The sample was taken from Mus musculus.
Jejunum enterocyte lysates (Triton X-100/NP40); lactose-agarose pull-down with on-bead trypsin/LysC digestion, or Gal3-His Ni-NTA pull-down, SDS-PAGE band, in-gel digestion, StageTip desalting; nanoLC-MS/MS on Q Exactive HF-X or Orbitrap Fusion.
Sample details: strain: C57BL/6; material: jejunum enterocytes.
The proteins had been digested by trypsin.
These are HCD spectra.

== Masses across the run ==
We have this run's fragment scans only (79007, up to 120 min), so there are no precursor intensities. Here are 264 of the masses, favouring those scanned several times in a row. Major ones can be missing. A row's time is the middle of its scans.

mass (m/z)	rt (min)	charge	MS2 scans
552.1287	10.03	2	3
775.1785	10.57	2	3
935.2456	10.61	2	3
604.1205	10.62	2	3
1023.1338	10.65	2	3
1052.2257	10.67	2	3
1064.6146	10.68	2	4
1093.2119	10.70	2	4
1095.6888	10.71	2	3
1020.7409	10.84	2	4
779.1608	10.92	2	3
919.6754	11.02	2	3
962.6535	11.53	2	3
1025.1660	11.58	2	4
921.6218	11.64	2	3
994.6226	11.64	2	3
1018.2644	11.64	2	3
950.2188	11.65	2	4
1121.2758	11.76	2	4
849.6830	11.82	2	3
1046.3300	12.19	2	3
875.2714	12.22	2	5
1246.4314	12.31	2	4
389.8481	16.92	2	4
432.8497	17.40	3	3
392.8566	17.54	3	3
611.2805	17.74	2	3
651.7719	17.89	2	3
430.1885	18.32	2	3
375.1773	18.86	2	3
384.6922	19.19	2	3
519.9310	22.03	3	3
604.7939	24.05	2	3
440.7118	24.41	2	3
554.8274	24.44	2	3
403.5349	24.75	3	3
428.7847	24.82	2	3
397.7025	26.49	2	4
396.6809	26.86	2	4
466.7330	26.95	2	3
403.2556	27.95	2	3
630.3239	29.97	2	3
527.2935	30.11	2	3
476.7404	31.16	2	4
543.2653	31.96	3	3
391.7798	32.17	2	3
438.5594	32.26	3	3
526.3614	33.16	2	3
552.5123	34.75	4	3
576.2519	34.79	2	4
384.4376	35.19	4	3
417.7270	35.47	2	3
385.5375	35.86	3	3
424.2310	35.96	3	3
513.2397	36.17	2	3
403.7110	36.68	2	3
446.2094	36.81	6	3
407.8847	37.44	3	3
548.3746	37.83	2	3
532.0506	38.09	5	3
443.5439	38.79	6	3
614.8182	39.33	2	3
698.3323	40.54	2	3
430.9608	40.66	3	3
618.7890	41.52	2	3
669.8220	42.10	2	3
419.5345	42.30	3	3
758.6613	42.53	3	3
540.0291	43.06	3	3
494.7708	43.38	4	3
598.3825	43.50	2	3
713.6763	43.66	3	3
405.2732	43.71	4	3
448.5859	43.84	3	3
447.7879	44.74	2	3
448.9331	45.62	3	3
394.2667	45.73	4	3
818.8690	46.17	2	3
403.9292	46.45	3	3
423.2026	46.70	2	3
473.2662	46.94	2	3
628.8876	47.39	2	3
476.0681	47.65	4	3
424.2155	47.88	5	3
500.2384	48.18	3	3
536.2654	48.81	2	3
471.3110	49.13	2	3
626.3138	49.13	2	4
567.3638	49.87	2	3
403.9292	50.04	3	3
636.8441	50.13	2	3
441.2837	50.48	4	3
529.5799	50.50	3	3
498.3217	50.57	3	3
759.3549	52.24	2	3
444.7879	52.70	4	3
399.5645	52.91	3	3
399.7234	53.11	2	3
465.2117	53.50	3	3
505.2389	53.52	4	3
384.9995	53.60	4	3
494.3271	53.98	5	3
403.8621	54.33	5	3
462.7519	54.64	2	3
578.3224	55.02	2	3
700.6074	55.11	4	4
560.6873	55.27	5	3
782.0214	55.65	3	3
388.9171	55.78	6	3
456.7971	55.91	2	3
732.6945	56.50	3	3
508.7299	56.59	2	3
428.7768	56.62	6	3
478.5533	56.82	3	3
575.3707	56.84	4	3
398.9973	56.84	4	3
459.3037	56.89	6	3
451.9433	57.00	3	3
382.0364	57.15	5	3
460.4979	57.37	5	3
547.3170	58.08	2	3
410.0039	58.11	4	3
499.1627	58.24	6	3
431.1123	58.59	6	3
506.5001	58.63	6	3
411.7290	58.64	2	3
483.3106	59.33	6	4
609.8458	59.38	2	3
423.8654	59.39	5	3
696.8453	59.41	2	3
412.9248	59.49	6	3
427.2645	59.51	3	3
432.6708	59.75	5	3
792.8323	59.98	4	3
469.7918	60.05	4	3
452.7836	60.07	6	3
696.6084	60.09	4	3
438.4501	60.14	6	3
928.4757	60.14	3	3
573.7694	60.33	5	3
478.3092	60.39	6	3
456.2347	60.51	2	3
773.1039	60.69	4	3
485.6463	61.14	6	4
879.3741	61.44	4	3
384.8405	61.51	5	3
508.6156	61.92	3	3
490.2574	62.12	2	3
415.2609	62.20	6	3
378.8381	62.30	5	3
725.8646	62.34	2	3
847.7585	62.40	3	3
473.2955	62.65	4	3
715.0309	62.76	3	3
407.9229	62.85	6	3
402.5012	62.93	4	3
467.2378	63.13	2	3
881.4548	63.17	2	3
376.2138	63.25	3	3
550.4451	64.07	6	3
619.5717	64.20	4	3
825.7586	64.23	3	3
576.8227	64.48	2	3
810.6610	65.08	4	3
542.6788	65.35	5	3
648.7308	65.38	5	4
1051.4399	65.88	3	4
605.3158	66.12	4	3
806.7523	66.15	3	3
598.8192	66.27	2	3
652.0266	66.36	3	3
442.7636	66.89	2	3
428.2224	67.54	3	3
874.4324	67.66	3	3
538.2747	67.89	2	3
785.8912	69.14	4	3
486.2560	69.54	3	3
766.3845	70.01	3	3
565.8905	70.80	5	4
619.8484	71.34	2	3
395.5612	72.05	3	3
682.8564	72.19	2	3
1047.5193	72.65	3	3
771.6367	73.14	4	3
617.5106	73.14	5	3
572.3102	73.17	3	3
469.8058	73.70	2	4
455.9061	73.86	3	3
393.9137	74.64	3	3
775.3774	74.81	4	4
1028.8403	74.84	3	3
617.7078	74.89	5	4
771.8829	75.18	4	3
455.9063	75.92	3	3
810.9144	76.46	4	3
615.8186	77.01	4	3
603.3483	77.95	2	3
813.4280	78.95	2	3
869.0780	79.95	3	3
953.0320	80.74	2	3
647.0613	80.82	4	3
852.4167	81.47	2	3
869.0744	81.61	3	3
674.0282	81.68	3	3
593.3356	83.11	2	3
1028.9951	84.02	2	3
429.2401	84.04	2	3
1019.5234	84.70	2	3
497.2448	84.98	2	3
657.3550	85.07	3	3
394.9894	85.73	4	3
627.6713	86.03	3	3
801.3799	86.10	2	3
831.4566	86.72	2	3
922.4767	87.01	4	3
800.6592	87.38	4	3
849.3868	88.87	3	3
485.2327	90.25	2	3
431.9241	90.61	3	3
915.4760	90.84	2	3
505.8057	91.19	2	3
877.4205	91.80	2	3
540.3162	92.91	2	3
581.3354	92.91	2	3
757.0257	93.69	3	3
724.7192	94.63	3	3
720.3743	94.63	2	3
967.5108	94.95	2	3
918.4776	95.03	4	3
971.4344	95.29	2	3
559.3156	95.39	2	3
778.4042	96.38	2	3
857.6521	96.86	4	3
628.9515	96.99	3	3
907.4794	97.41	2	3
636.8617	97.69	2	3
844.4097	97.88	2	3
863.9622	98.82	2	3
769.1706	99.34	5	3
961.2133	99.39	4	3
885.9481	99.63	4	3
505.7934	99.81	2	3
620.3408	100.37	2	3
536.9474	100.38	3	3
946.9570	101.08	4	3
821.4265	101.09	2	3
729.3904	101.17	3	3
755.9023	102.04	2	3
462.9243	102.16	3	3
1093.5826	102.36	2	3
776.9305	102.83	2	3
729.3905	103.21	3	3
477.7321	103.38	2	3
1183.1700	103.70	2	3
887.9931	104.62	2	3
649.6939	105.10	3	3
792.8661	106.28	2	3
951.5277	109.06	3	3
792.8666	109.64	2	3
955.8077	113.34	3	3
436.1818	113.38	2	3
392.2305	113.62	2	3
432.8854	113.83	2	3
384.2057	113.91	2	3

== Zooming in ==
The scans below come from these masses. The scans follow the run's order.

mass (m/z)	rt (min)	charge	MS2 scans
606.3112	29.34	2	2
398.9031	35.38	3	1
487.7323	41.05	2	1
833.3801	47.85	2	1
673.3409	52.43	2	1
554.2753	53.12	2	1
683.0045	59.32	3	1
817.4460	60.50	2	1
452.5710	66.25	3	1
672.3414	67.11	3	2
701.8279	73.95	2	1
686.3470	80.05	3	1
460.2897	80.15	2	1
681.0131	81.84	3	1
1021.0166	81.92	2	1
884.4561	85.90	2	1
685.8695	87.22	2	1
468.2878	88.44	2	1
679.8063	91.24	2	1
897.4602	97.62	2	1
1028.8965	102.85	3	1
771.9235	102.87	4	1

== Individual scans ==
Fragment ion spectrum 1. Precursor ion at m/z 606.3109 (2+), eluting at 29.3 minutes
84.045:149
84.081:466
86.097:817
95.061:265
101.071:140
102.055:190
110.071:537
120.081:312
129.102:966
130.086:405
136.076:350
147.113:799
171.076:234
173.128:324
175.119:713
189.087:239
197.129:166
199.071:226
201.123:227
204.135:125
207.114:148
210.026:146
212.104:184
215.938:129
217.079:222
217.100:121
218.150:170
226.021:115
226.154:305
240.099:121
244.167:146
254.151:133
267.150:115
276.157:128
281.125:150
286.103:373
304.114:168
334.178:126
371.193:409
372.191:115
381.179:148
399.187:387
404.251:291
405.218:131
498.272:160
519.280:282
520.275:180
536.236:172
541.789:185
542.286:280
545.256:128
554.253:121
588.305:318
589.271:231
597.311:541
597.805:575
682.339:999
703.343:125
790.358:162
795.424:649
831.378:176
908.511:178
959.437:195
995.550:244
ID: ESSLLYDKEK
Estimated confidence: high
Matched peaks:
84.045:149 <immonium E-H2O>
84.081:466 <immonium K-NH3>
86.097:817 <immonium L/I>
95.061:265 <?>
101.071:140 <?>
102.055:190 <a1>
110.071:537 <?>
120.081:312 <?>
129.102:966 <y1-H2O>
130.086:405 <y1-NH3>
136.076:350 <immonium Y>
147.113:799 <y1>
171.076:234 <?>
173.128:324 <internal SL-CO>
175.119:713 <?>
189.087:239 <a2>
197.129:166 <?>
199.071:226 <b2-H2O>
201.123:227 <internal SL>
204.135:125 <?>
207.114:148 <?>
210.026:146 <?>
212.104:184 <?>
215.938:129 <?>
217.079:222 <b2>
217.100:121 <?>
218.150:170 <?>
226.021:115 <?>
226.154:305 <?>
240.099:121 <?>
244.167:146 <?>
254.151:133 <?>
267.150:115 <?>
276.157:128 <y2>
281.125:150 <?>
286.103:373 <b3-H2O>
304.114:168 <b3>
334.178:126 <?>
371.193:409 <?>
372.191:115 <?>
381.179:148 <?>
399.187:387 <b4-H2O>
404.251:291 <y3>
405.218:131 <?>
498.272:160 <y8++>
519.280:282 <y4>
520.275:180 <internal LYDK>
536.236:172 <internal YDKE>
541.789:185 <y9++>
542.286:280 <?>
545.256:128 <?>
554.253:121 <?>
588.305:318 <?>
589.271:231 <?>
597.311:541 <precursor-H2O++>
597.805:575 <precursor-NH3++>
682.339:999 <y5>
703.343:125 <?>
790.358:162 <b7-H2O>
795.424:649 <y6>
831.378:176 <?>
908.511:178 <y7>
959.437:195 <?>
995.550:244 <y8>

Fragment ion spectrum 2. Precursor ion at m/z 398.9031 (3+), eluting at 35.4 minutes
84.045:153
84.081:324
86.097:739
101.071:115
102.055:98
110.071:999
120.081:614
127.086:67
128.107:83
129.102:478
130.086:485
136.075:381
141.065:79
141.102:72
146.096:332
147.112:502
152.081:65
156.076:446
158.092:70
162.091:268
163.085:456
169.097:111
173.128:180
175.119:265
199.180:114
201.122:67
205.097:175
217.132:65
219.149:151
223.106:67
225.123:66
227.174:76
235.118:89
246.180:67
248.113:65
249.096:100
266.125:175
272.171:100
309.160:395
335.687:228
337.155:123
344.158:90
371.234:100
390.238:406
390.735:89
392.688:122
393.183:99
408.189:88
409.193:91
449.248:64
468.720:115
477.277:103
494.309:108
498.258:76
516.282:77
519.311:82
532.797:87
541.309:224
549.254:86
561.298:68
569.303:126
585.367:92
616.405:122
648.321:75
ID: LQRPLSEVPR
Estimated confidence: high
Matched peaks:
84.045:153 <immonium E-H2O>
84.081:324 <?>
86.097:739 <immonium L/I>
101.071:115 <immonium Q>
102.055:98 <immonium E>
110.071:999 <?>
120.081:614 <?>
127.086:67 <?>
128.107:83 <?>
129.102:478 <?>
130.086:485 <?>
136.075:381 <?>
141.065:79 <?>
141.102:72 <?>
146.096:332 <?>
147.112:502 <?>
152.081:65 <?>
156.076:446 <?>
158.092:70 <y1-NH3>
162.091:268 <?>
163.085:456 <?>
169.097:111 <?>
173.128:180 <?>
175.119:265 <y1>
199.180:114 <?>
201.122:67 <?>
205.097:175 <?>
217.132:65 <?>
219.149:151 <?>
223.106:67 <?>
225.123:66 <b2-NH3>
227.174:76 <?>
235.118:89 <?>
246.180:67 <?>
248.113:65 <?>
249.096:100 <?>
266.125:175 <?>
272.171:100 <y2>
309.160:395 <?>
335.687:228 <?>
337.155:123 <?>
344.158:90 <?>
371.234:100 <y3>
390.238:406 <?>
390.735:89 <?>
392.688:122 <?>
393.183:99 <?>
408.189:88 <?>
409.193:91 <?>
449.248:64 <?>
468.720:115 <?>
477.277:103 <y8++>
494.309:108 <?>
498.258:76 <?>
516.282:77 <?>
519.311:82 <?>
532.797:87 <y9-NH3++>
541.309:224 <y9++>
549.254:86 <?>
561.298:68 <?>
569.303:126 <y5-H2O>
585.367:92 <?>
616.405:122 <?>
648.321:75 <?>

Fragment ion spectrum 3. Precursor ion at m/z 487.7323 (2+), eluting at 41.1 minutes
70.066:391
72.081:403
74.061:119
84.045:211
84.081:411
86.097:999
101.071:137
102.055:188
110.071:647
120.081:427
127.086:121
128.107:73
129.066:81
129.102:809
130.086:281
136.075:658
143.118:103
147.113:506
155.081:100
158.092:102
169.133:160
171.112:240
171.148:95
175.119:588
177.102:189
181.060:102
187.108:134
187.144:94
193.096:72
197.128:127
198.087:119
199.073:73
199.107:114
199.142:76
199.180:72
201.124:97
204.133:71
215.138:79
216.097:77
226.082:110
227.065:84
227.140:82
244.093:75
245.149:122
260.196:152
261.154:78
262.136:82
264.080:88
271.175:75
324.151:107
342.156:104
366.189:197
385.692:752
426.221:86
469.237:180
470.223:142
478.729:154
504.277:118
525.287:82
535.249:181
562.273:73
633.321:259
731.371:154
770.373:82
ID: QDPVSWDK
Estimated confidence: fairly high
Matched peaks:
70.066:391 <immonium P>
72.081:403 <immonium V>
74.061:119 <?>
84.045:211 <immonium Q-NH3>
84.081:411 <immonium K-NH3>
86.097:999 <?>
101.071:137 <a1>
102.055:188 <?>
110.071:647 <?>
120.081:427 <?>
127.086:121 <?>
128.107:73 <?>
129.066:81 <?>
129.102:809 <y1-H2O>
130.086:281 <y1-NH3>
136.075:658 <?>
143.118:103 <?>
147.113:506 <y1>
155.081:100 <?>
158.092:102 <?>
169.133:160 <?>
171.112:240 <?>
171.148:95 <?>
175.119:588 <?>
177.102:189 <?>
181.060:102 <?>
187.108:134 <?>
187.144:94 <?>
193.096:72 <?>
197.128:127 <?>
198.087:119 <?>
199.073:73 <?>
199.107:114 <?>
199.142:76 <?>
199.180:72 <?>
201.124:97 <?>
204.133:71 <?>
215.138:79 <?>
216.097:77 <a2>
226.082:110 <b2-H2O>
227.065:84 <b2-NH3>
227.140:82 <?>
244.093:75 <b2>
245.149:122 <?>
260.196:152 <?>
261.154:78 <?>
262.136:82 <y2>
264.080:88 <?>
271.175:75 <?>
324.151:107 <?>
342.156:104 <?>
366.189:197 <y6++>
385.692:752 <?>
426.221:86 <?>
469.237:180 <?>
470.223:142 <?>
478.729:154 <precursor-H2O++>
504.277:118 <?>
525.287:82 <?>
535.249:181 <y4>
562.273:73 <?>
633.321:259 <?>
731.371:154 <y6>
770.373:82 <?>

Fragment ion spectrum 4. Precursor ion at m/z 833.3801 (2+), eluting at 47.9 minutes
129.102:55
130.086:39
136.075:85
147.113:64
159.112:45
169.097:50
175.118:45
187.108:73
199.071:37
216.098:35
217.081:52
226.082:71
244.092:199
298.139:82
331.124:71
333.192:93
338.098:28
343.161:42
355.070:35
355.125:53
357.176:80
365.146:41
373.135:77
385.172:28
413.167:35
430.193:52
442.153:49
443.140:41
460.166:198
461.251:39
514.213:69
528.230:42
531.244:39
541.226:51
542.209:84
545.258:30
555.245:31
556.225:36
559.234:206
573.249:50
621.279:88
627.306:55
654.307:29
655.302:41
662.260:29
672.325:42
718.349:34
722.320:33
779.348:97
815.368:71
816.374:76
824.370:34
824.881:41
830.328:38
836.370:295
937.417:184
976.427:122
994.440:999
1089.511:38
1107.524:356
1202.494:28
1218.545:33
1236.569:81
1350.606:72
ID: VSENEIGTGGTC(cam)QWK
Estimated confidence: high
Matched peaks:
129.102:55 <y1-H2O>
130.086:39 <y1-NH3>
136.075:85 <?>
147.113:64 <y1>
159.112:45 <a2>
169.097:50 <b2-H2O>
175.118:45 <?>
187.108:73 <b2>
199.071:37 <internal SE-H2O>
216.098:35 <internal GTG>
217.081:52 <internal SE>
226.082:71 <internal EN-H2O>
244.092:199 <internal EN>
298.139:82 <b3-H2O>
331.124:71 <internal SEN>
333.192:93 <y2>
338.098:28 <?>
343.161:42 <?>
355.070:35 <?>
355.125:53 <internal ENE-H2O>
357.176:80 <internal NEI>
365.146:41 <?>
373.135:77 <internal ENE>
385.172:28 <?>
413.167:35 <b4-NH3>
430.193:52 <b4>
442.153:49 <?>
443.140:41 <?>
460.166:198 <internal SENE>
461.251:39 <y3>
514.213:69 <?>
528.230:42 <?>
531.244:39 <a5>
541.226:51 <b5-H2O>
542.209:84 <b5-NH3>
545.258:30 <y10-H2O++>
555.245:31 <?>
556.225:36 <?>
559.234:206 <b5>
573.249:50 <?>
621.279:88 <y4>
627.306:55 <?>
654.307:29 <b6-H2O>
655.302:41 <?>
662.260:29 <?>
672.325:42 <b6>
718.349:34 <?>
722.320:33 <?>
779.348:97 <y6>
815.368:71 <?>
816.374:76 <?>
824.370:34 <precursor-H2O++>
824.881:41 <?>
830.328:38 <?>
836.370:295 <y7>
937.417:184 <y8>
976.427:122 <y9-H2O>
994.440:999 <y9>
1089.511:38 <y10-H2O>
1107.524:356 <y10>
1202.494:28 <?>
1218.545:33 <y11-H2O>
1236.569:81 <y11>
1350.606:72 <y12>

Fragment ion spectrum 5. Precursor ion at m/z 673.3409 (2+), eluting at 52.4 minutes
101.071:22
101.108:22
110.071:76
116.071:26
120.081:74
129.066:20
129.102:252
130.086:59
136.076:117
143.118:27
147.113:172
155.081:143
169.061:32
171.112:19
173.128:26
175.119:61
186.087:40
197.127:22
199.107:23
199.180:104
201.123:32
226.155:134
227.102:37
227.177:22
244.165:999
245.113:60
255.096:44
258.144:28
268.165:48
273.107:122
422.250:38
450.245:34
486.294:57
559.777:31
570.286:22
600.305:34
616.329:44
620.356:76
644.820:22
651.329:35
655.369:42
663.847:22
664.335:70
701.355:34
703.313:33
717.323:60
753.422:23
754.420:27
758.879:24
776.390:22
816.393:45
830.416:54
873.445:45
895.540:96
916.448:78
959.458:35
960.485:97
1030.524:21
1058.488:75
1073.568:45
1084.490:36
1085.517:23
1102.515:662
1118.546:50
ID: (ac)-TEISFRPNDPK
Estimated confidence: fairly high
Matched peaks:
101.071:22 <?>
101.108:22 <immonium K>
110.071:76 <?>
116.071:26 <a1>
120.081:74 <immonium F>
129.066:20 <?>
129.102:252 <y1-H2O>
130.086:59 <y1-NH3>
136.076:117 <?>
143.118:27 <?>
147.113:172 <y1>
155.081:143 <?>
169.061:32 <?>
171.112:19 <?>
173.128:26 <internal IS-CO>
175.119:61 <?>
186.087:40 <?>
197.127:22 <?>
199.107:23 <?>
199.180:104 <?>
201.123:32 <internal IS>
226.155:134 <y2-H2O>
227.102:37 <?>
227.177:22 <?>
244.165:999 <y2>
245.113:60 <a2>
255.096:44 <b2-H2O>
258.144:28 <?>
268.165:48 <?>
273.107:122 <b2>
422.250:38 <?>
450.245:34 <?>
486.294:57 <?>
559.777:31 <?>
570.286:22 <y5>
600.305:34 <?>
616.329:44 <?>
620.356:76 <?>
644.820:22 <?>
651.329:35 <?>
655.369:42 <?>
663.847:22 <?>
664.335:70 <precursor-H2O++>
701.355:34 <?>
703.313:33 <?>
717.323:60 <?>
753.422:23 <?>
754.420:27 <?>
758.879:24 <?>
776.390:22 <b6>
816.393:45 <?>
830.416:54 <?>
873.445:45 <b7>
895.540:96 <?>
916.448:78 <?>
959.458:35 <?>
960.485:97 <y8>
1030.524:21 <?>
1058.488:75 <?>
1073.568:45 <y9>
1084.490:36 <?>
1085.517:23 <?>
1102.515:662 <b9>
1118.546:50 <?>

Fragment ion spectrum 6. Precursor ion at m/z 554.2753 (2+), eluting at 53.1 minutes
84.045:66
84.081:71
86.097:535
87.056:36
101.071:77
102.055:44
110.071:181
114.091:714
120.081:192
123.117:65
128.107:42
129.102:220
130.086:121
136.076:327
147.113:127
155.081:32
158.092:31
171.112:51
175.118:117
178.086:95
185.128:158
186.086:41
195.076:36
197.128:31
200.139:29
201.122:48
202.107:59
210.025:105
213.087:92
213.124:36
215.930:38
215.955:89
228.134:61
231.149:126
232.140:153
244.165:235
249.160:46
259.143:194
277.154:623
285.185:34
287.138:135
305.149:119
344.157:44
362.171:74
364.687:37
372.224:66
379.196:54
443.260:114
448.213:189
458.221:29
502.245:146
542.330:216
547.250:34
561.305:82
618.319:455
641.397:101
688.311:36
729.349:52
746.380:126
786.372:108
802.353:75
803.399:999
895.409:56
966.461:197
ID: (ac)-VYGQGLSEGR
Estimated confidence: fairly high
Matched peaks:
84.045:66 <immonium E-H2O>
84.081:71 <?>
86.097:535 <immonium L/I>
87.056:36 <?>
101.071:77 <immonium Q>
102.055:44 <immonium E>
110.071:181 <?>
114.091:714 <a1>
120.081:192 <?>
123.117:65 <?>
128.107:42 <?>
129.102:220 <?>
130.086:121 <?>
136.076:327 <immonium Y>
147.113:127 <?>
155.081:32 <?>
158.092:31 <y1-NH3>
171.112:51 <internal GL>
175.118:117 <y1>
178.086:95 <?>
185.128:158 <?>
186.086:41 <internal GQ>
195.076:36 <?>
197.128:31 <?>
200.139:29 <?>
201.122:48 <internal LS>
202.107:59 <?>
210.025:105 <?>
213.087:92 <?>
213.124:36 <?>
215.930:38 <?>
215.955:89 <?>
228.134:61 <?>
231.149:126 <?>
232.140:153 <y2>
244.165:235 <?>
249.160:46 <?>
259.143:194 <?>
277.154:623 <a2>
285.185:34 <?>
287.138:135 <b2-H2O>
305.149:119 <b2>
344.157:44 <b3-H2O>
362.171:74 <b3>
364.687:37 <y7-H2O++>
372.224:66 <?>
379.196:54 <?>
443.260:114 <?>
448.213:189 <y4>
458.221:29 <?>
502.245:146 <?>
542.330:216 <?>
547.250:34 <b5>
561.305:82 <?>
618.319:455 <y6>
641.397:101 <?>
688.311:36 <?>
729.349:52 <b7-H2O>
746.380:126 <y7>
786.372:108 <y8-NH3>
802.353:75 <?>
803.399:999 <y8>
895.409:56 <?>
966.461:197 <y9>

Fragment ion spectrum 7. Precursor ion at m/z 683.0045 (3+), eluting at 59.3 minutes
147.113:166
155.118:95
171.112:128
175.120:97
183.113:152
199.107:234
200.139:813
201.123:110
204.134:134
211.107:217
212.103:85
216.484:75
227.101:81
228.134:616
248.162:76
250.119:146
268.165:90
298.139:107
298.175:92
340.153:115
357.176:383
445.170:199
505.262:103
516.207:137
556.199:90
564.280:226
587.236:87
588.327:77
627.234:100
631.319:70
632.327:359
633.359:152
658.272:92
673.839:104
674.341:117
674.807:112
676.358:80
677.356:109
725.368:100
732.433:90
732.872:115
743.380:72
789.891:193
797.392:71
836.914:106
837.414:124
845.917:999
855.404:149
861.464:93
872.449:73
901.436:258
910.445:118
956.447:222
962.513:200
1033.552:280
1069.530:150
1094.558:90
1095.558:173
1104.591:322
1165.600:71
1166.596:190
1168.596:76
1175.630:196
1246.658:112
ID: NLEPEW(diox)AAAATEVKEQTK
Estimated confidence: fairly high
Matched peaks:
147.113:166 <y1>
155.118:95 <?>
171.112:128 <?>
175.120:97 <?>
183.113:152 <?>
199.107:234 <internal EP-CO>
200.139:813 <a2>
201.123:110 <?>
204.134:134 <?>
211.107:217 <b2-NH3>
212.103:85 <?>
216.484:75 <?>
227.101:81 <internal EP>
228.134:616 <b2>
248.162:76 <y2>
250.119:146 <?>
268.165:90 <?>
298.139:107 <?>
298.175:92 <?>
340.153:115 <b3-NH3>
357.176:383 <b3>
445.170:199 <internal PEW(diox)>
505.262:103 <y4>
516.207:137 <internal PEW(diox)A>
556.199:90 <?>
564.280:226 <y15+++>
587.236:87 <?>
588.327:77 <y11++>
627.234:100 <?>
631.319:70 <?>
632.327:359 <?>
633.359:152 <y5>
658.272:92 <?>
673.839:104 <?>
674.341:117 <?>
674.807:112 <?>
676.358:80 <?>
677.356:109 <?>
725.368:100 <?>
732.433:90 <y6>
732.872:115 <y13++>
743.380:72 <?>
789.891:193 <?>
797.392:71 <y14++>
836.914:106 <y15-H2O++>
837.414:124 <y15-NH3++>
845.917:999 <y15++>
855.404:149 <?>
861.464:93 <y7>
872.449:73 <?>
901.436:258 <y16-H2O++>
910.445:118 <y16++>
956.447:222 <?>
962.513:200 <y8>
1033.552:280 <y9>
1069.530:150 <?>
1094.558:90 <?>
1095.558:173 <?>
1104.591:322 <y10>
1165.600:71 <?>
1166.596:190 <?>
1168.596:76 <?>
1175.630:196 <y11>
1246.658:112 <y12>

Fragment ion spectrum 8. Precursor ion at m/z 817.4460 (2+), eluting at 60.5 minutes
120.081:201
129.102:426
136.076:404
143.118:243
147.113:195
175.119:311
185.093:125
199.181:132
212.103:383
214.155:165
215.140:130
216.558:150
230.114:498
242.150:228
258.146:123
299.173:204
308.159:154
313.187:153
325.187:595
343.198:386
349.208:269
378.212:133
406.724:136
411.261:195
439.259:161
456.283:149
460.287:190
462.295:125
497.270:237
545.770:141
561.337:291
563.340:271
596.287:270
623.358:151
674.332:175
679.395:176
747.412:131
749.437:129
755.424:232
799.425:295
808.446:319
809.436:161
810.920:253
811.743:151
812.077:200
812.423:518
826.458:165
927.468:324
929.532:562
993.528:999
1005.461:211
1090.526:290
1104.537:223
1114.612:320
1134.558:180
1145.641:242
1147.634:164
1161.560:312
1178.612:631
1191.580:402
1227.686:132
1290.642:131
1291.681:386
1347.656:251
ID: QTIIGQPM(ox)SVTITTK
Estimated confidence: high
Matched peaks:
120.081:201 <?>
129.102:426 <y1-H2O>
136.076:404 <?>
143.118:243 <?>
147.113:195 <y1>
175.119:311 <?>
185.093:125 <?>
199.181:132 <?>
212.103:383 <b2-H2O>
214.155:165 <?>
215.140:130 <?>
216.558:150 <?>
230.114:498 <b2>
242.150:228 <?>
258.146:123 <?>
299.173:204 <internal IGQ>
308.159:154 <?>
313.187:153 <?>
325.187:595 <b3-H2O>
343.198:386 <b3>
349.208:269 <y3>
378.212:133 <?>
406.724:136 <?>
411.261:195 <?>
439.259:161 <b4-NH3>
456.283:149 <b4>
460.287:190 <?>
462.295:125 <y4>
497.270:237 <y9++>
545.770:141 <?>
561.337:291 <?>
563.340:271 <y5>
596.287:270 <?>
623.358:151 <b6-H2O>
674.332:175 <?>
679.395:176 <?>
747.412:131 <?>
749.437:129 <y7>
755.424:232 <?>
799.425:295 <?>
808.446:319 <precursor-H2O++>
809.436:161 <?>
810.920:253 <?>
811.743:151 <?>
812.077:200 <?>
812.423:518 <?>
826.458:165 <?>
927.468:324 <?>
929.532:562 <y9-CH4SO>
993.528:999 <y9>
1005.461:211 <?>
1090.526:290 <?>
1104.537:223 <?>
1114.612:320 <y11-CH4SO>
1134.558:180 <?>
1145.641:242 <?>
1147.634:164 <?>
1161.560:312 <?>
1178.612:631 <y11>
1191.580:402 <?>
1227.686:132 <?>
1290.642:131 <?>
1291.681:386 <y12>
1347.656:251 <?>

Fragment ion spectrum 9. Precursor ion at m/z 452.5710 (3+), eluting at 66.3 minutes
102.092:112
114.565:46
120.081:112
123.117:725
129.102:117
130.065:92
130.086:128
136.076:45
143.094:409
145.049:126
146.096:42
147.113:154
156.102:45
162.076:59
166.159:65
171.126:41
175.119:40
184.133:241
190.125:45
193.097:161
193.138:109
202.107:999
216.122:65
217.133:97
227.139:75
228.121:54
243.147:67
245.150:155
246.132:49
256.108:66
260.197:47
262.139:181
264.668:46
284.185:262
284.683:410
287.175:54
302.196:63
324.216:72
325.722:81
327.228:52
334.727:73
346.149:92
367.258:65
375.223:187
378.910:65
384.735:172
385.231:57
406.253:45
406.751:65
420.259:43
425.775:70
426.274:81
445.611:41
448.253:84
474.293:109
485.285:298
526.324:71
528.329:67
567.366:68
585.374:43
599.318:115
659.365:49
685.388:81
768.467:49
ID: (ac)-GSFKYAWVLDK
Estimated confidence: low
Matched peaks:
102.092:112 <?>
114.565:46 <?>
120.081:112 <immonium F>
123.117:725 <?>
129.102:117 <y1-H2O>
130.065:92 <?>
130.086:128 <y1-NH3>
136.076:45 <immonium Y>
143.094:409 <?>
145.049:126 <?>
146.096:42 <?>
147.113:154 <y1>
156.102:45 <?>
162.076:59 <?>
166.159:65 <?>
171.126:41 <?>
175.119:40 <?>
184.133:241 <?>
190.125:45 <?>
193.097:161 <?>
193.138:109 <?>
202.107:999 <?>
216.122:65 <?>
217.133:97 <?>
227.139:75 <?>
228.121:54 <?>
243.147:67 <?>
245.150:155 <?>
246.132:49 <?>
256.108:66 <?>
260.197:47 <?>
262.139:181 <y2>
264.668:46 <?>
284.185:262 <?>
284.683:410 <?>
287.175:54 <?>
302.196:63 <?>
324.216:72 <?>
325.722:81 <?>
327.228:52 <?>
334.727:73 <?>
346.149:92 <?>
367.258:65 <?>
375.223:187 <y3>
378.910:65 <?>
384.735:172 <?>
385.231:57 <?>
406.253:45 <?>
406.751:65 <?>
420.259:43 <?>
425.775:70 <?>
426.274:81 <?>
445.611:41 <?>
448.253:84 <?>
474.293:109 <y4>
485.285:298 <?>
526.324:71 <?>
528.329:67 <?>
567.366:68 <?>
585.374:43 <?>
599.318:115 <?>
659.365:49 <?>
685.388:81 <?>
768.467:49 <?>

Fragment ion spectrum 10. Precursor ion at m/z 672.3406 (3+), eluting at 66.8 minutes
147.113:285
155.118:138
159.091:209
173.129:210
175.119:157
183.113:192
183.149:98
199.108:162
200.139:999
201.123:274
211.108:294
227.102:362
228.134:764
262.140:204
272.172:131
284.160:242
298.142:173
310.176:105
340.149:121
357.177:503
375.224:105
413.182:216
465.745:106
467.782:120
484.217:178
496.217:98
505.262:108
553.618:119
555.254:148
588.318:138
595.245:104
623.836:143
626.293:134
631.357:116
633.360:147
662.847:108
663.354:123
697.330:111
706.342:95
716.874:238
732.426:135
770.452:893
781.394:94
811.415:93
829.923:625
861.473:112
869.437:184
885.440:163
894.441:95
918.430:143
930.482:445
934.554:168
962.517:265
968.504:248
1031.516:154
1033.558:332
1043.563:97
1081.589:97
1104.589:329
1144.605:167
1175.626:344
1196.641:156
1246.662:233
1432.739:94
Compared with scan 7, this peptide measures about 31.99 Da lighter. Shared peaks include that scan's y6, y7, y8, y9, y10, y11, y11++ and y12. Shifted by that mass, divided by the ion's charge: that scan's y13++ to 716.874, y14++ to 781.394, y15++ to 829.923, y15+++ to 553.618, y16++ to 894.441.
ID: NLEPEWAAAATEVKEQTK
Estimated confidence: high
Matched peaks:
147.113:285 <y1>
155.118:138 <?>
159.091:209 <immonium W>
173.129:210 <?>
175.119:157 <?>
183.113:192 <?>
183.149:98 <?>
199.108:162 <internal EP-CO>
200.139:999 <a2>
201.123:274 <?>
211.108:294 <b2-NH3>
227.102:362 <internal EP>
228.134:764 <b2>
262.140:204 <?>
272.172:131 <?>
284.160:242 <?>
298.142:173 <?>
310.176:105 <?>
340.149:121 <b3-NH3>
357.177:503 <b3>
375.224:105 <?>
413.182:216 <internal PEW>
465.745:106 <?>
467.782:120 <?>
484.217:178 <internal PEWA>
496.217:98 <?>
505.262:108 <y4>
553.618:119 <y15+++>
555.254:148 <internal PEWAA>
588.318:138 <y11++>
595.245:104 <?>
623.836:143 <y12++>
626.293:134 <internal PEWAAA>
631.357:116 <?>
633.360:147 <y5>
662.847:108 <?>
663.354:123 <?>
697.330:111 <?>
706.342:95 <?>
716.874:238 <y13++>
732.426:135 <y6>
770.452:893 <?>
781.394:94 <y14++>
811.415:93 <?>
829.923:625 <y15++>
861.473:112 <y7>
869.437:184 <?>
885.440:163 <y16-H2O++>
894.441:95 <y16++>
918.430:143 <?>
930.482:445 <?>
934.554:168 <?>
962.517:265 <y8>
968.504:248 <?>
1031.516:154 <?>
1033.558:332 <y9>
1043.563:97 <?>
1081.589:97 <?>
1104.589:329 <y10>
1144.605:167 <?>
1175.626:344 <y11>
1196.641:156 <?>
1246.662:233 <y12>
1432.739:94 <y13>

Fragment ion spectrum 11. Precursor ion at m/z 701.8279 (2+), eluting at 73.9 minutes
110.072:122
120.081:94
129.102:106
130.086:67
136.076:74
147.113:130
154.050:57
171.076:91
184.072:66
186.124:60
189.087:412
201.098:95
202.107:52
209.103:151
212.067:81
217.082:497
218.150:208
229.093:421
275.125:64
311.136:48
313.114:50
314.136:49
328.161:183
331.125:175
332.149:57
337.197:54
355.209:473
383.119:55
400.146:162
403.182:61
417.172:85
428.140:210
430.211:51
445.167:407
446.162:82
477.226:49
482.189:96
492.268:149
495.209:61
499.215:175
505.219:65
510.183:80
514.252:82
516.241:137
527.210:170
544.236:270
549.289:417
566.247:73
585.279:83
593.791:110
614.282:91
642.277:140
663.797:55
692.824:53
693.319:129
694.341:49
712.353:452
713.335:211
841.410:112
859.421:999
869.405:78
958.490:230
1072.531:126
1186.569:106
ID: SENNVFYGHHAK
Estimated confidence: high
Matched peaks:
110.072:122 <immonium H>
120.081:94 <immonium F>
129.102:106 <y1-H2O>
130.086:67 <y1-NH3>
136.076:74 <immonium Y>
147.113:130 <y1>
154.050:57 <?>
171.076:91 <?>
184.072:66 <?>
186.124:60 <?>
189.087:412 <a2>
201.098:95 <internal NN-CO>
202.107:52 <?>
209.103:151 <internal HA>
212.067:81 <?>
217.082:497 <b2>
218.150:208 <y2>
229.093:421 <internal NN>
275.125:64 <internal HH>
311.136:48 <?>
313.114:50 <b3-H2O>
314.136:49 <?>
328.161:183 <internal NNV>
331.125:175 <b3>
332.149:57 <internal GHH>
337.197:54 <y3-H2O>
355.209:473 <y3>
383.119:55 <?>
400.146:162 <?>
403.182:61 <internal GHHA>
417.172:85 <a4>
428.140:210 <b4-NH3>
430.211:51 <y7++>
445.167:407 <b4>
446.162:82 <?>
477.226:49 <?>
482.189:96 <?>
492.268:149 <y4>
495.209:61 <internal YGHH>
499.215:175 <?>
505.219:65 <internal FYGH>
510.183:80 <?>
514.252:82 <?>
516.241:137 <a5>
527.210:170 <b5-NH3>
544.236:270 <b5>
549.289:417 <y5>
566.247:73 <?>
585.279:83 <y10-NH3++>
593.791:110 <y10++>
614.282:91 <?>
642.277:140 <?>
663.797:55 <?>
692.824:53 <precursor-H2O++>
693.319:129 <precursor-NH3++>
694.341:49 <?>
712.353:452 <y6>
713.335:211 <?>
841.410:112 <?>
859.421:999 <y7>
869.405:78 <?>
958.490:230 <y8>
1072.531:126 <y9>
1186.569:106 <y10>

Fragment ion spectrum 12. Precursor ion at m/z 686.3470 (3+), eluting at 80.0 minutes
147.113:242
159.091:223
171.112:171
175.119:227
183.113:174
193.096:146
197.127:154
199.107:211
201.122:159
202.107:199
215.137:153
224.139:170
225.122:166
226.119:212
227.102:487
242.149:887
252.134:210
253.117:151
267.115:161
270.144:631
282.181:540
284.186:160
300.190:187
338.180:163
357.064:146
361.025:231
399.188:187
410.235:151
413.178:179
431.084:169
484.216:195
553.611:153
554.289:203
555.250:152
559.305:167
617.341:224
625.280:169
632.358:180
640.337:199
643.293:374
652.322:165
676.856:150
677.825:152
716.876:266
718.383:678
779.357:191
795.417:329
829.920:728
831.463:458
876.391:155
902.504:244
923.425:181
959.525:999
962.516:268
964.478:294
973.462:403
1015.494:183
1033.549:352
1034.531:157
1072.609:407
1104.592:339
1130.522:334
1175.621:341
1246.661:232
Compared with scan 10, the neutral mass is about 42.02 Da heavier. Shared peaks include that scan's y1, y8, y9, y10, y11, y12, y13++ and y15++. Moved by the same mass: scan 10's b3 to 399.188.
ID: (ac)-NLEPEWAAAATEVKEQTK
Estimated confidence: medium
Matched peaks:
147.113:242 <y1>
159.091:223 <immonium W>
171.112:171 <?>
175.119:227 <?>
183.113:174 <?>
193.096:146 <?>
197.127:154 <?>
199.107:211 <?>
201.122:159 <?>
202.107:199 <?>
215.137:153 <?>
224.139:170 <?>
225.122:166 <?>
226.119:212 <?>
227.102:487 <?>
242.149:887 <a2>
252.134:210 <b2-H2O>
253.117:151 <b2-NH3>
267.115:161 <?>
270.144:631 <b2>
282.181:540 <?>
284.186:160 <?>
300.190:187 <?>
338.180:163 <?>
357.064:146 <?>
361.025:231 <?>
399.188:187 <b3>
410.235:151 <?>
413.178:179 <internal PEW>
431.084:169 <?>
484.216:195 <internal PEWA>
553.611:153 <?>
554.289:203 <?>
555.250:152 <?>
559.305:167 <?>
617.341:224 <?>
625.280:169 <b5>
632.358:180 <?>
640.337:199 <?>
643.293:374 <?>
652.322:165 <?>
676.856:150 <?>
677.825:152 <?>
716.876:266 <y13++>
718.383:678 <?>
779.357:191 <?>
795.417:329 <?>
829.920:728 <y15++>
831.463:458 <?>
876.391:155 <?>
902.504:244 <?>
923.425:181 <?>
959.525:999 <?>
962.516:268 <y8>
964.478:294 <?>
973.462:403 <?>
1015.494:183 <?>
1033.549:352 <y9>
1034.531:157 <?>
1072.609:407 <?>
1104.592:339 <y10>
1130.522:334 <?>
1175.621:341 <y11>
1246.661:232 <y12>

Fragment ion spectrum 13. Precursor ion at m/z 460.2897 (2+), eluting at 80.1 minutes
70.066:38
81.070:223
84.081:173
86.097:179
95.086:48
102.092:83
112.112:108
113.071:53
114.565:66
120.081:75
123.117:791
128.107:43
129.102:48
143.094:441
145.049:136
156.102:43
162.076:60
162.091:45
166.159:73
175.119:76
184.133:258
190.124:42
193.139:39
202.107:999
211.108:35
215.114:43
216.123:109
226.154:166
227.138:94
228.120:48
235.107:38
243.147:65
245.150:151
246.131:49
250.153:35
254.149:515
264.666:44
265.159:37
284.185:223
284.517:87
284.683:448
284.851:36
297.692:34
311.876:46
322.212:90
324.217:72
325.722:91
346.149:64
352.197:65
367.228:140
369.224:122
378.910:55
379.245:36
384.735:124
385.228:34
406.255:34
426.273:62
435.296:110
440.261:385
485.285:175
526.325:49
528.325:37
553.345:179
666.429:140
ID: (+26)-INLIAPPR
Estimated confidence: fairly high
Matched peaks:
70.066:38 <immonium P>
81.070:223 <?>
84.081:173 <?>
86.097:179 <immonium L/I>
95.086:48 <?>
102.092:83 <?>
112.112:108 <a1>
113.071:53 <?>
114.565:66 <?>
120.081:75 <?>
123.117:791 <?>
128.107:43 <?>
129.102:48 <?>
143.094:441 <?>
145.049:136 <?>
156.102:43 <?>
162.076:60 <?>
162.091:45 <?>
166.159:73 <?>
175.119:76 <y1>
184.133:258 <?>
190.124:42 <?>
193.139:39 <?>
202.107:999 <?>
211.108:35 <?>
215.114:43 <?>
216.123:109 <?>
226.154:166 <a2>
227.138:94 <?>
228.120:48 <?>
235.107:38 <?>
243.147:65 <?>
245.150:151 <?>
246.131:49 <?>
250.153:35 <?>
254.149:515 <b2>
264.666:44 <?>
265.159:37 <?>
284.185:223 <?>
284.517:87 <?>
284.683:448 <?>
284.851:36 <?>
297.692:34 <?>
311.876:46 <?>
322.212:90 <?>
324.217:72 <?>
325.722:91 <?>
346.149:64 <?>
352.197:65 <y3-NH3>
367.228:140 <?>
369.224:122 <y3>
378.910:55 <?>
379.245:36 <?>
384.735:124 <?>
385.228:34 <?>
406.255:34 <?>
426.273:62 <?>
435.296:110 <?>
440.261:385 <y4>
485.285:175 <?>
526.325:49 <?>
528.325:37 <?>
553.345:179 <y5>
666.429:140 <y6>

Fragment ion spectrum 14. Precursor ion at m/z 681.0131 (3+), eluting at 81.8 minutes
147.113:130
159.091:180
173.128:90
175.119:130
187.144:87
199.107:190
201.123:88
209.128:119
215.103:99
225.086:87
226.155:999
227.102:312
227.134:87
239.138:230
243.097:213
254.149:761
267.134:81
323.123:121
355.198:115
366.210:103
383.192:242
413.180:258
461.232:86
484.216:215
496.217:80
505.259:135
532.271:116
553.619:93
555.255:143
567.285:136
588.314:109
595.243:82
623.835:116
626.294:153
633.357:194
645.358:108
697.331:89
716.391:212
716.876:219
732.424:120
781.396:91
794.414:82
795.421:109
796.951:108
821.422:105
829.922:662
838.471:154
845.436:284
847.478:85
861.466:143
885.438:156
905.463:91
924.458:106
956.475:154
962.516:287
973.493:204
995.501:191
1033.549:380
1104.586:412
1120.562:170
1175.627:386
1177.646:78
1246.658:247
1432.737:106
Against scan 10, the neutral mass is about 26.02 Da heavier. Recurring here: that scan's y11++, y12, y12++, y13, y13++, y14++, y15++ and y15+++. Moved by the same mass: that scan's b2 to 254.149, b3 to 383.192.
ID: (+26)-NLEPEWAAAATEVKEQTK
Estimated confidence: fairly high
Matched peaks:
147.113:130 <y1>
159.091:180 <immonium W>
173.128:90 <?>
175.119:130 <?>
187.144:87 <?>
199.107:190 <internal EP-CO>
201.123:88 <?>
209.128:119 <?>
215.103:99 <?>
225.086:87 <?>
226.155:999 <a2>
227.102:312 <internal EP>
227.134:87 <?>
239.138:230 <?>
243.097:213 <?>
254.149:761 <b2>
267.134:81 <?>
323.123:121 <?>
355.198:115 <a3>
366.210:103 <?>
383.192:242 <b3>
413.180:258 <internal PEW>
461.232:86 <?>
484.216:215 <internal PEWA>
496.217:80 <?>
505.259:135 <y4>
532.271:116 <?>
553.619:93 <y15+++>
555.255:143 <internal PEWAA>
567.285:136 <?>
588.314:109 <y11++>
595.243:82 <?>
623.835:116 <y12++>
626.294:153 <internal PEWAAA>
633.357:194 <y5>
645.358:108 <?>
697.331:89 <?>
716.391:212 <?>
716.876:219 <y13++>
732.424:120 <y6>
781.396:91 <y14++>
794.414:82 <?>
795.421:109 <?>
796.951:108 <?>
821.422:105 <?>
829.922:662 <y15++>
838.471:154 <?>
845.436:284 <?>
847.478:85 <?>
861.466:143 <y7>
885.438:156 <y16-H2O++>
905.463:91 <?>
924.458:106 <?>
956.475:154 <?>
962.516:287 <y8>
973.493:204 <?>
995.501:191 <?>
1033.549:380 <y9>
1104.586:412 <y10>
1120.562:170 <?>
1175.627:386 <y11>
1177.646:78 <?>
1246.658:247 <y12>
1432.737:106 <y13>

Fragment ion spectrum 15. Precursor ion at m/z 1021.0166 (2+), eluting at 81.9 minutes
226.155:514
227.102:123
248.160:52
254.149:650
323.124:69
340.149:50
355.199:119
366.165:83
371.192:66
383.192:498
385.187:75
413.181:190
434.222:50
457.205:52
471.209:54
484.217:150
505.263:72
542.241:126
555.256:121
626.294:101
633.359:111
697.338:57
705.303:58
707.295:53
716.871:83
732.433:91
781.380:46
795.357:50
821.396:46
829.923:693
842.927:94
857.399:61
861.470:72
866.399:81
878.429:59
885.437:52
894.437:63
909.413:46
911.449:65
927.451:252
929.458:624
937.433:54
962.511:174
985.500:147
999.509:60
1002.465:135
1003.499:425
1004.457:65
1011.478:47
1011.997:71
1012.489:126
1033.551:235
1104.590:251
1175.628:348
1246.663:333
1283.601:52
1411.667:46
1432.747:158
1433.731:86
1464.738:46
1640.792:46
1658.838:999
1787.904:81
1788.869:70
Same neutral mass as scan 14, in a different charge state and at about the same time. Recurring here: that scan's y8, y9, y10, y11, y12, y13, y13++ and y15++.
ID: (+26)-NLEPEWAAAATEVKEQTK
Estimated confidence: fairly high
Matched peaks:
226.155:514 <a2>
227.102:123 <internal EP>
248.160:52 <y2>
254.149:650 <b2>
323.124:69 <?>
340.149:50 <?>
355.199:119 <a3>
366.165:83 <b3-NH3>
371.192:66 <?>
383.192:498 <b3>
385.187:75 <?>
413.181:190 <internal PEW>
434.222:50 <?>
457.205:52 <?>
471.209:54 <?>
484.217:150 <internal PEWA>
505.263:72 <y4>
542.241:126 <?>
555.256:121 <internal PEWAA>
626.294:101 <internal PEWAAA>
633.359:111 <y5>
697.338:57 <?>
705.303:58 <?>
707.295:53 <?>
716.871:83 <y13++>
732.433:91 <y6>
781.380:46 <?>
795.357:50 <b6>
821.396:46 <y15-NH3++>
829.923:693 <y15++>
842.927:94 <?>
857.399:61 <?>
861.470:72 <y7>
866.399:81 <b7>
878.429:59 <?>
885.437:52 <y16-H2O++>
894.437:63 <y16++>
909.413:46 <?>
911.449:65 <?>
927.451:252 <?>
929.458:624 <?>
937.433:54 <b8>
962.511:174 <y8>
985.500:147 <?>
999.509:60 <?>
1002.465:135 <?>
1003.499:425 <?>
1004.457:65 <?>
1011.478:47 <?>
1011.997:71 <precursor-H2O++>
1012.489:126 <precursor-NH3++>
1033.551:235 <y9>
1104.590:251 <y10>
1175.628:348 <y11>
1246.663:333 <y12>
1283.601:52 <?>
1411.667:46 <?>
1432.747:158 <y13>
1433.731:86 <?>
1464.738:46 <?>
1640.792:46 <?>
1658.838:999 <y15>
1787.904:81 <y16>
1788.869:70 <?>

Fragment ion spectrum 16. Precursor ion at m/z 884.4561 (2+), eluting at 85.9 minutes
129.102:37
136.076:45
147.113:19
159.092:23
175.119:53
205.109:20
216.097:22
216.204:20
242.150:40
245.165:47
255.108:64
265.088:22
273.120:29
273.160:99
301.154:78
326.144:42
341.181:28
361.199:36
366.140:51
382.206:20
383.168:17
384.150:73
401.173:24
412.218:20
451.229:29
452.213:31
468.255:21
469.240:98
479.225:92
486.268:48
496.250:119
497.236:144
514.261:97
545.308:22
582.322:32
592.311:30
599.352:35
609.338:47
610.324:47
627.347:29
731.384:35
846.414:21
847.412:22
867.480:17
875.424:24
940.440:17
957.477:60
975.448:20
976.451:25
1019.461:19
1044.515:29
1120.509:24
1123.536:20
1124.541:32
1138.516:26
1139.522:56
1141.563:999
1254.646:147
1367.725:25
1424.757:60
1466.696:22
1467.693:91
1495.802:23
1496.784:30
ID: NGTAGLIPSPELQEWR
Estimated confidence: high
Matched peaks:
129.102:37 <?>
136.076:45 <?>
147.113:19 <?>
159.092:23 <immonium W>
175.119:53 <y1>
205.109:20 <?>
216.097:22 <?>
216.204:20 <?>
242.150:40 <internal LQ>
245.165:47 <?>
255.108:64 <b3-H2O>
265.088:22 <?>
273.120:29 <b3>
273.160:99 <?>
301.154:78 <?>
326.144:42 <b4-H2O>
341.181:28 <?>
361.199:36 <y2>
366.140:51 <?>
382.206:20 <?>
383.168:17 <b5-H2O>
384.150:73 <b5-NH3>
401.173:24 <b5>
412.218:20 <?>
451.229:29 <?>
452.213:31 <?>
468.255:21 <?>
469.240:98 <?>
479.225:92 <?>
486.268:48 <a6>
496.250:119 <b6-H2O>
497.236:144 <b6-NH3>
514.261:97 <b6>
545.308:22 <?>
582.322:32 <?>
592.311:30 <?>
599.352:35 <a7>
609.338:47 <b7-H2O>
610.324:47 <b7-NH3>
627.347:29 <b7>
731.384:35 <y5>
846.414:21 <?>
847.412:22 <?>
867.480:17 <?>
875.424:24 <?>
940.440:17 <?>
957.477:60 <y7>
975.448:20 <?>
976.451:25 <?>
1019.461:19 <?>
1044.515:29 <y8>
1120.509:24 <?>
1123.536:20 <?>
1124.541:32 <y9-NH3>
1138.516:26 <?>
1139.522:56 <?>
1141.563:999 <y9>
1254.646:147 <y10>
1367.725:25 <y11>
1424.757:60 <y12>
1466.696:22 <?>
1467.693:91 <?>
1495.802:23 <y13>
1496.784:30 <?>

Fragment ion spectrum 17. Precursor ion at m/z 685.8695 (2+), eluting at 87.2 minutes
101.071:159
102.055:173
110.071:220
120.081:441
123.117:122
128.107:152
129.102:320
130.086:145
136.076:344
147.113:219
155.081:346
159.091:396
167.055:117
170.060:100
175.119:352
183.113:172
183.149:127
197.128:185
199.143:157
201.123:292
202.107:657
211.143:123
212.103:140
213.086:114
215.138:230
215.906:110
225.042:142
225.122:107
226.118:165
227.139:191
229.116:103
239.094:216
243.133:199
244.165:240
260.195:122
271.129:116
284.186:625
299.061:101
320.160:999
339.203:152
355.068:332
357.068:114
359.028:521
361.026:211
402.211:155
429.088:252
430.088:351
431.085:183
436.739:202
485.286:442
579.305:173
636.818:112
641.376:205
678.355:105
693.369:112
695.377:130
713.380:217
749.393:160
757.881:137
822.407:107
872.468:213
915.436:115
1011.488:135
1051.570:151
ID: none found

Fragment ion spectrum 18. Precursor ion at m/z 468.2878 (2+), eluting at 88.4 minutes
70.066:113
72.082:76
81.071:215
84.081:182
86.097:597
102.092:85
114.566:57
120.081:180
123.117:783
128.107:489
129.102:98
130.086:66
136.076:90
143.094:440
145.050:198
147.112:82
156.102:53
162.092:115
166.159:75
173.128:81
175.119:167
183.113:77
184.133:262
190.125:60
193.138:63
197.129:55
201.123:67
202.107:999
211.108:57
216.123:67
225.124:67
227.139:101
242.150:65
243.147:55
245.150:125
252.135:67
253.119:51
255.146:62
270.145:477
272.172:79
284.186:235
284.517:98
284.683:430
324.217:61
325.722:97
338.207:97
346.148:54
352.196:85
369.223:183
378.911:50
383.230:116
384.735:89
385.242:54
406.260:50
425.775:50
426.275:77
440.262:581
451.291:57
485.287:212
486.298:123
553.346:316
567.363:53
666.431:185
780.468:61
Relative to scan 13, this peptide measures about 16.00 Da heavier. Shared peaks include that scan's y1, y3, y4, y5 and y6. Shifted by that mass: that scan's b2 to 270.145.
ID: (ac)-INLIAPPR
Estimated confidence: fairly high
Matched peaks:
70.066:113 <immonium P>
72.082:76 <?>
81.071:215 <?>
84.081:182 <?>
86.097:597 <immonium L/I>
102.092:85 <?>
114.566:57 <?>
120.081:180 <?>
123.117:783 <?>
128.107:489 <a1>
129.102:98 <?>
130.086:66 <?>
136.076:90 <?>
143.094:440 <?>
145.050:198 <?>
147.112:82 <?>
156.102:53 <b1>
162.092:115 <?>
166.159:75 <?>
173.128:81 <?>
175.119:167 <y1>
183.113:77 <?>
184.133:262 <?>
190.125:60 <?>
193.138:63 <?>
197.129:55 <?>
201.123:67 <?>
202.107:999 <?>
211.108:57 <?>
216.123:67 <?>
225.124:67 <?>
227.139:101 <?>
242.150:65 <a2>
243.147:55 <?>
245.150:125 <?>
252.135:67 <b2-H2O>
253.119:51 <b2-NH3>
255.146:62 <y2-NH3>
270.145:477 <b2>
272.172:79 <y2>
284.186:235 <?>
284.517:98 <?>
284.683:430 <?>
324.217:61 <?>
325.722:97 <?>
338.207:97 <?>
346.148:54 <?>
352.196:85 <y3-NH3>
369.223:183 <y3>
378.911:50 <?>
383.230:116 <b3>
384.735:89 <?>
385.242:54 <?>
406.260:50 <?>
425.775:50 <?>
426.275:77 <?>
440.262:581 <y4>
451.291:57 <?>
485.287:212 <?>
486.298:123 <?>
553.346:316 <y5>
567.363:53 <?>
666.431:185 <y6>
780.468:61 <y7>

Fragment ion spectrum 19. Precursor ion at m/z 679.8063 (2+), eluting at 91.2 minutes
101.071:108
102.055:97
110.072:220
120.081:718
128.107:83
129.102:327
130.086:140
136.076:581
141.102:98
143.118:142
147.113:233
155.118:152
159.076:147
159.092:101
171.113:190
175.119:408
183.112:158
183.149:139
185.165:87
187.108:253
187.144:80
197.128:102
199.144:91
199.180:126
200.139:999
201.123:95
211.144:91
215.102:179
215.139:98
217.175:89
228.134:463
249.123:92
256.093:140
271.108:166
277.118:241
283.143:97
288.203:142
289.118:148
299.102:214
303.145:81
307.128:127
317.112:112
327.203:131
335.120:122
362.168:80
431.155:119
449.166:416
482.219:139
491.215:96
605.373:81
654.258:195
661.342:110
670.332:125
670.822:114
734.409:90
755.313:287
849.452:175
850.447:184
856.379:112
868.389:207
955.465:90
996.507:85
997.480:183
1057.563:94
ID: DVFELTGDFC(cam)R
Estimated confidence: high
Matched peaks:
101.071:108 <?>
102.055:97 <immonium E>
110.072:220 <?>
120.081:718 <immonium F>
128.107:83 <?>
129.102:327 <?>
130.086:140 <?>
136.076:581 <?>
141.102:98 <?>
143.118:142 <?>
147.113:233 <?>
155.118:152 <?>
159.076:147 <?>
159.092:101 <?>
171.113:190 <?>
175.119:408 <y1>
183.112:158 <?>
183.149:139 <?>
185.165:87 <?>
187.108:253 <a2>
187.144:80 <?>
197.128:102 <?>
199.144:91 <?>
199.180:126 <?>
200.139:999 <?>
201.123:95 <?>
211.144:91 <?>
215.102:179 <b2>
215.139:98 <?>
217.175:89 <?>
228.134:463 <?>
249.123:92 <?>
256.093:140 <?>
271.108:166 <?>
277.118:241 <?>
283.143:97 <?>
288.203:142 <?>
289.118:148 <?>
299.102:214 <?>
303.145:81 <?>
307.128:127 <?>
317.112:112 <?>
327.203:131 <?>
335.120:122 <?>
362.168:80 <b3>
431.155:119 <?>
449.166:416 <?>
482.219:139 <y3>
491.215:96 <b4>
605.373:81 <?>
654.258:195 <y5>
661.342:110 <?>
670.332:125 <?>
670.822:114 <?>
734.409:90 <?>
755.313:287 <y6>
849.452:175 <?>
850.447:184 <?>
856.379:112 <?>
868.389:207 <y7>
955.465:90 <?>
996.507:85 <?>
997.480:183 <?>
1057.563:94 <?>

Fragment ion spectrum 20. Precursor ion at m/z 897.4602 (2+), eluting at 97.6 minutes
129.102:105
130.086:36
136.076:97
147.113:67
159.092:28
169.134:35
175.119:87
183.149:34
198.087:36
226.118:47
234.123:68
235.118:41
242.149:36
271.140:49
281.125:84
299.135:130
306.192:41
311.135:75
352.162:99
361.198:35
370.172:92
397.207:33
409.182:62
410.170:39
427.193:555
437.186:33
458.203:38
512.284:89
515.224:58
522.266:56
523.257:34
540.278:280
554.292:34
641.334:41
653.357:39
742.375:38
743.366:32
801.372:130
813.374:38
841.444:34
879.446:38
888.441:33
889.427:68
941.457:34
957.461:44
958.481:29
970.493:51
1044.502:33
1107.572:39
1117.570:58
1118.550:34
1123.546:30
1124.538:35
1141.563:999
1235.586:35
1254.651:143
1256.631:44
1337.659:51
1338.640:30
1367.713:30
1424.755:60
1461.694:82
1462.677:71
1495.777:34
Compared with scan 16, the neutral mass is about 26.01 Da heavier. Recurring here: that scan's y1, y2, y8, y9, y10, y12 and y13. Moved by the same mass: scan 16's b3 to 299.135, b6 to 540.278, b7 to 653.357.
ID: (+26)-NGTAGLIPSPELQEWR
Estimated confidence: medium
Matched peaks:
129.102:105 <?>
130.086:36 <?>
136.076:97 <?>
147.113:67 <?>
159.092:28 <immonium W>
169.134:35 <?>
175.119:87 <y1>
183.149:34 <?>
198.087:36 <b2>
226.118:47 <?>
234.123:68 <?>
235.118:41 <?>
242.149:36 <internal LQ>
271.140:49 <a3>
281.125:84 <b3-H2O>
299.135:130 <b3>
306.192:41 <?>
311.135:75 <?>
352.162:99 <b4-H2O>
361.198:35 <y2>
370.172:92 <b4>
397.207:33 <?>
409.182:62 <b5-H2O>
410.170:39 <b5-NH3>
427.193:555 <b5>
437.186:33 <?>
458.203:38 <?>
512.284:89 <a6>
515.224:58 <?>
522.266:56 <b6-H2O>
523.257:34 <b6-NH3>
540.278:280 <b6>
554.292:34 <?>
641.334:41 <?>
653.357:39 <b7>
742.375:38 <?>
743.366:32 <?>
801.372:130 <?>
813.374:38 <?>
841.444:34 <?>
879.446:38 <?>
888.441:33 <?>
889.427:68 <?>
941.457:34 <?>
957.461:44 <?>
958.481:29 <?>
970.493:51 <?>
1044.502:33 <y8>
1107.572:39 <?>
1117.570:58 <?>
1118.550:34 <?>
1123.546:30 <y9-H2O>
1124.538:35 <y9-NH3>
1141.563:999 <y9>
1235.586:35 <?>
1254.651:143 <y10>
1256.631:44 <?>
1337.659:51 <?>
1338.640:30 <?>
1367.713:30 <?>
1424.755:60 <y12>
1461.694:82 <?>
1462.677:71 <?>
1495.777:34 <y13>

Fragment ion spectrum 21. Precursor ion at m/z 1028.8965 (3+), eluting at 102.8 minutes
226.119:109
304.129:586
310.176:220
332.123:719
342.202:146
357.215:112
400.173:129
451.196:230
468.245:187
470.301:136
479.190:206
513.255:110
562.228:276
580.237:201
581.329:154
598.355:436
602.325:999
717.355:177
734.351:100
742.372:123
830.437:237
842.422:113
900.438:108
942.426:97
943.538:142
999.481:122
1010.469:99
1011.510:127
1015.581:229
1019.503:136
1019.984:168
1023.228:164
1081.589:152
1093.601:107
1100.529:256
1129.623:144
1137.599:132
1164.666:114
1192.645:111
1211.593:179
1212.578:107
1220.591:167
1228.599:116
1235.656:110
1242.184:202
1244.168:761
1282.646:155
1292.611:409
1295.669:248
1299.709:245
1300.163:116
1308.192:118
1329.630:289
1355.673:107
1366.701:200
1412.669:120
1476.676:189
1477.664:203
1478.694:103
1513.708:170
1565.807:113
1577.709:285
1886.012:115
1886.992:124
ID: KDLLQPEVAVALLEAQAGTGHIIDPATSAR
Estimated confidence: fairly high
Matched peaks:
226.119:109 <b2-H2O>
304.129:586 <?>
310.176:220 <?>
332.123:719 <?>
342.202:146 <internal DLL>
357.215:112 <b3>
400.173:129 <?>
451.196:230 <?>
468.245:187 <internal LQPE>
470.301:136 <b4>
479.190:206 <?>
513.255:110 <?>
562.228:276 <?>
580.237:201 <?>
581.329:154 <b5-NH3>
598.355:436 <b5>
602.325:999 <y6>
717.355:177 <y7>
734.351:100 <?>
742.372:123 <?>
830.437:237 <y8>
842.422:113 <?>
900.438:108 <?>
942.426:97 <?>
943.538:142 <y9>
999.481:122 <?>
1010.469:99 <?>
1011.510:127 <?>
1015.581:229 <?>
1019.503:136 <?>
1019.984:168 <?>
1023.228:164 <precursor-NH3+++>
1081.589:152 <y22++>
1093.601:107 <?>
1100.529:256 <?>
1129.623:144 <?>
1137.599:132 <y11>
1164.666:114 <b11>
1192.645:111 <?>
1211.593:179 <?>
1212.578:107 <?>
1220.591:167 <?>
1228.599:116 <?>
1235.656:110 <y25-NH3++>
1242.184:202 <b24++>
1244.168:761 <y25++>
1282.646:155 <?>
1292.611:409 <?>
1295.669:248 <y13>
1299.709:245 <?>
1300.163:116 <?>
1308.192:118 <y26++>
1329.630:289 <?>
1355.673:107 <?>
1366.701:200 <y14>
1412.669:120 <?>
1476.676:189 <?>
1477.664:203 <?>
1478.694:103 <?>
1513.708:170 <?>
1565.807:113 <y16>
1577.709:285 <?>
1886.012:115 <?>
1886.992:124 <?>

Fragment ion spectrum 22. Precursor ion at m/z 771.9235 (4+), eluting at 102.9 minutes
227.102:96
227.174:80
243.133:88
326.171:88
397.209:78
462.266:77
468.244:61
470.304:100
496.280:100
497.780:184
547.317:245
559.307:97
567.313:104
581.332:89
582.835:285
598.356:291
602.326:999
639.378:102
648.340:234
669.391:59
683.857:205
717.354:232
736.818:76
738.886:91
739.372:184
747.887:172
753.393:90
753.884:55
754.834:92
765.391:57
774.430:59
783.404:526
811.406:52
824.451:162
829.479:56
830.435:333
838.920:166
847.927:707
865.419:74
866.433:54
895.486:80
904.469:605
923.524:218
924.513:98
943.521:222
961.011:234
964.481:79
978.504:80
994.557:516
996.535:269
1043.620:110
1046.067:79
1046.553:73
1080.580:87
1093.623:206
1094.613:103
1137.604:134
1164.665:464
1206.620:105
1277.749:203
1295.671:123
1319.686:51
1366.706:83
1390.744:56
The same neutral mass as scan 21, in a different charge state and at about the same time. The peaks in common include that scan's b11, y6, y7, y8, y9, y11, y13 and y14.
ID: KDLLQPEVAVALLEAQAGTGHIIDPATSAR
Estimated confidence: high
Matched peaks:
227.102:96 <b2-NH3>
227.174:80 <internal LL>
243.133:88 <internal LE>
326.171:88 <internal PEV>
397.209:78 <internal PEVA>
462.266:77 <b8++>
468.244:61 <internal LQPE>
470.304:100 <?>
496.280:100 <internal PEVAV>
497.780:184 <b9++>
547.317:245 <b10++>
559.307:97 <?>
567.313:104 <internal PEVAVA>
581.332:89 <b5-NH3>
582.835:285 <b11++>
598.356:291 <b5>
602.326:999 <y6>
639.378:102 <b12++>
648.340:234 <y13++>
669.391:59 <?>
683.857:205 <y14++>
717.354:232 <y7>
736.818:76 <?>
738.886:91 <y15-H2O++>
739.372:184 <y15-NH3++>
747.887:172 <y15++>
753.393:90 <?>
753.884:55 <?>
754.834:92 <?>
765.391:57 <?>
774.430:59 <?>
783.404:526 <y16++>
811.406:52 <?>
824.451:162 <b7>
829.479:56 <?>
830.435:333 <y8>
838.920:166 <y17-H2O++>
847.927:707 <y17++>
865.419:74 <?>
866.433:54 <?>
895.486:80 <?>
904.469:605 <y18++>
923.524:218 <b8>
924.513:98 <?>
943.521:222 <y9>
961.011:234 <y19++>
964.481:79 <?>
978.504:80 <?>
994.557:516 <b9>
996.535:269 <y20++>
1043.620:110 <?>
1046.067:79 <y21++>
1046.553:73 <?>
1080.580:87 <y10>
1093.623:206 <b10>
1094.613:103 <?>
1137.604:134 <y11>
1164.665:464 <b11>
1206.620:105 <?>
1277.749:203 <b12>
1295.671:123 <y13>
1319.686:51 <?>
1366.706:83 <y14>
1390.744:56 <?>

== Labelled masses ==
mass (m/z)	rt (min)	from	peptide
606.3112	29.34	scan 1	ESSLLYDKEK
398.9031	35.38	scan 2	LQRPLSEVPR
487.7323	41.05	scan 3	QDPVSWDK
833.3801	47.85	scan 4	VSENEIGTGGTC(cam)QWK
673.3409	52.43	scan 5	(ac)-TEISFRPNDPK
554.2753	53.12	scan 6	(ac)-VYGQGLSEGR
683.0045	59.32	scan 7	NLEPEW(diox)AAAATEVKEQTK
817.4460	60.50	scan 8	QTIIGQPM(ox)SVTITTK
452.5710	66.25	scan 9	(ac)-GSFKYAWVLDK (only a guess)
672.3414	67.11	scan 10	NLEPEWAAAATEVKEQTK
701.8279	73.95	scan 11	SENNVFYGHHAK
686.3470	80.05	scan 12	(ac)-NLEPEWAAAATEVKEQTK (uncertain)
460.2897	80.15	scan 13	(+26)-INLIAPPR
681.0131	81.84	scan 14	(+26)-NLEPEWAAAATEVKEQTK
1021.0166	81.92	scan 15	(+26)-NLEPEWAAAATEVKEQTK
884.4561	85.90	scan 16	NGTAGLIPSPELQEWR
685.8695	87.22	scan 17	unknown
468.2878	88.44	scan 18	(ac)-INLIAPPR
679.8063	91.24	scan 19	DVFELTGDFC(cam)R
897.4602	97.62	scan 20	(+26)-NGTAGLIPSPELQEWR (uncertain)
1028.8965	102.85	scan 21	KDLLQPEVAVALLEAQAGTGHIIDPATSAR
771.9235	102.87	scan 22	KDLLQPEVAVALLEAQAGTGHIIDPATSAR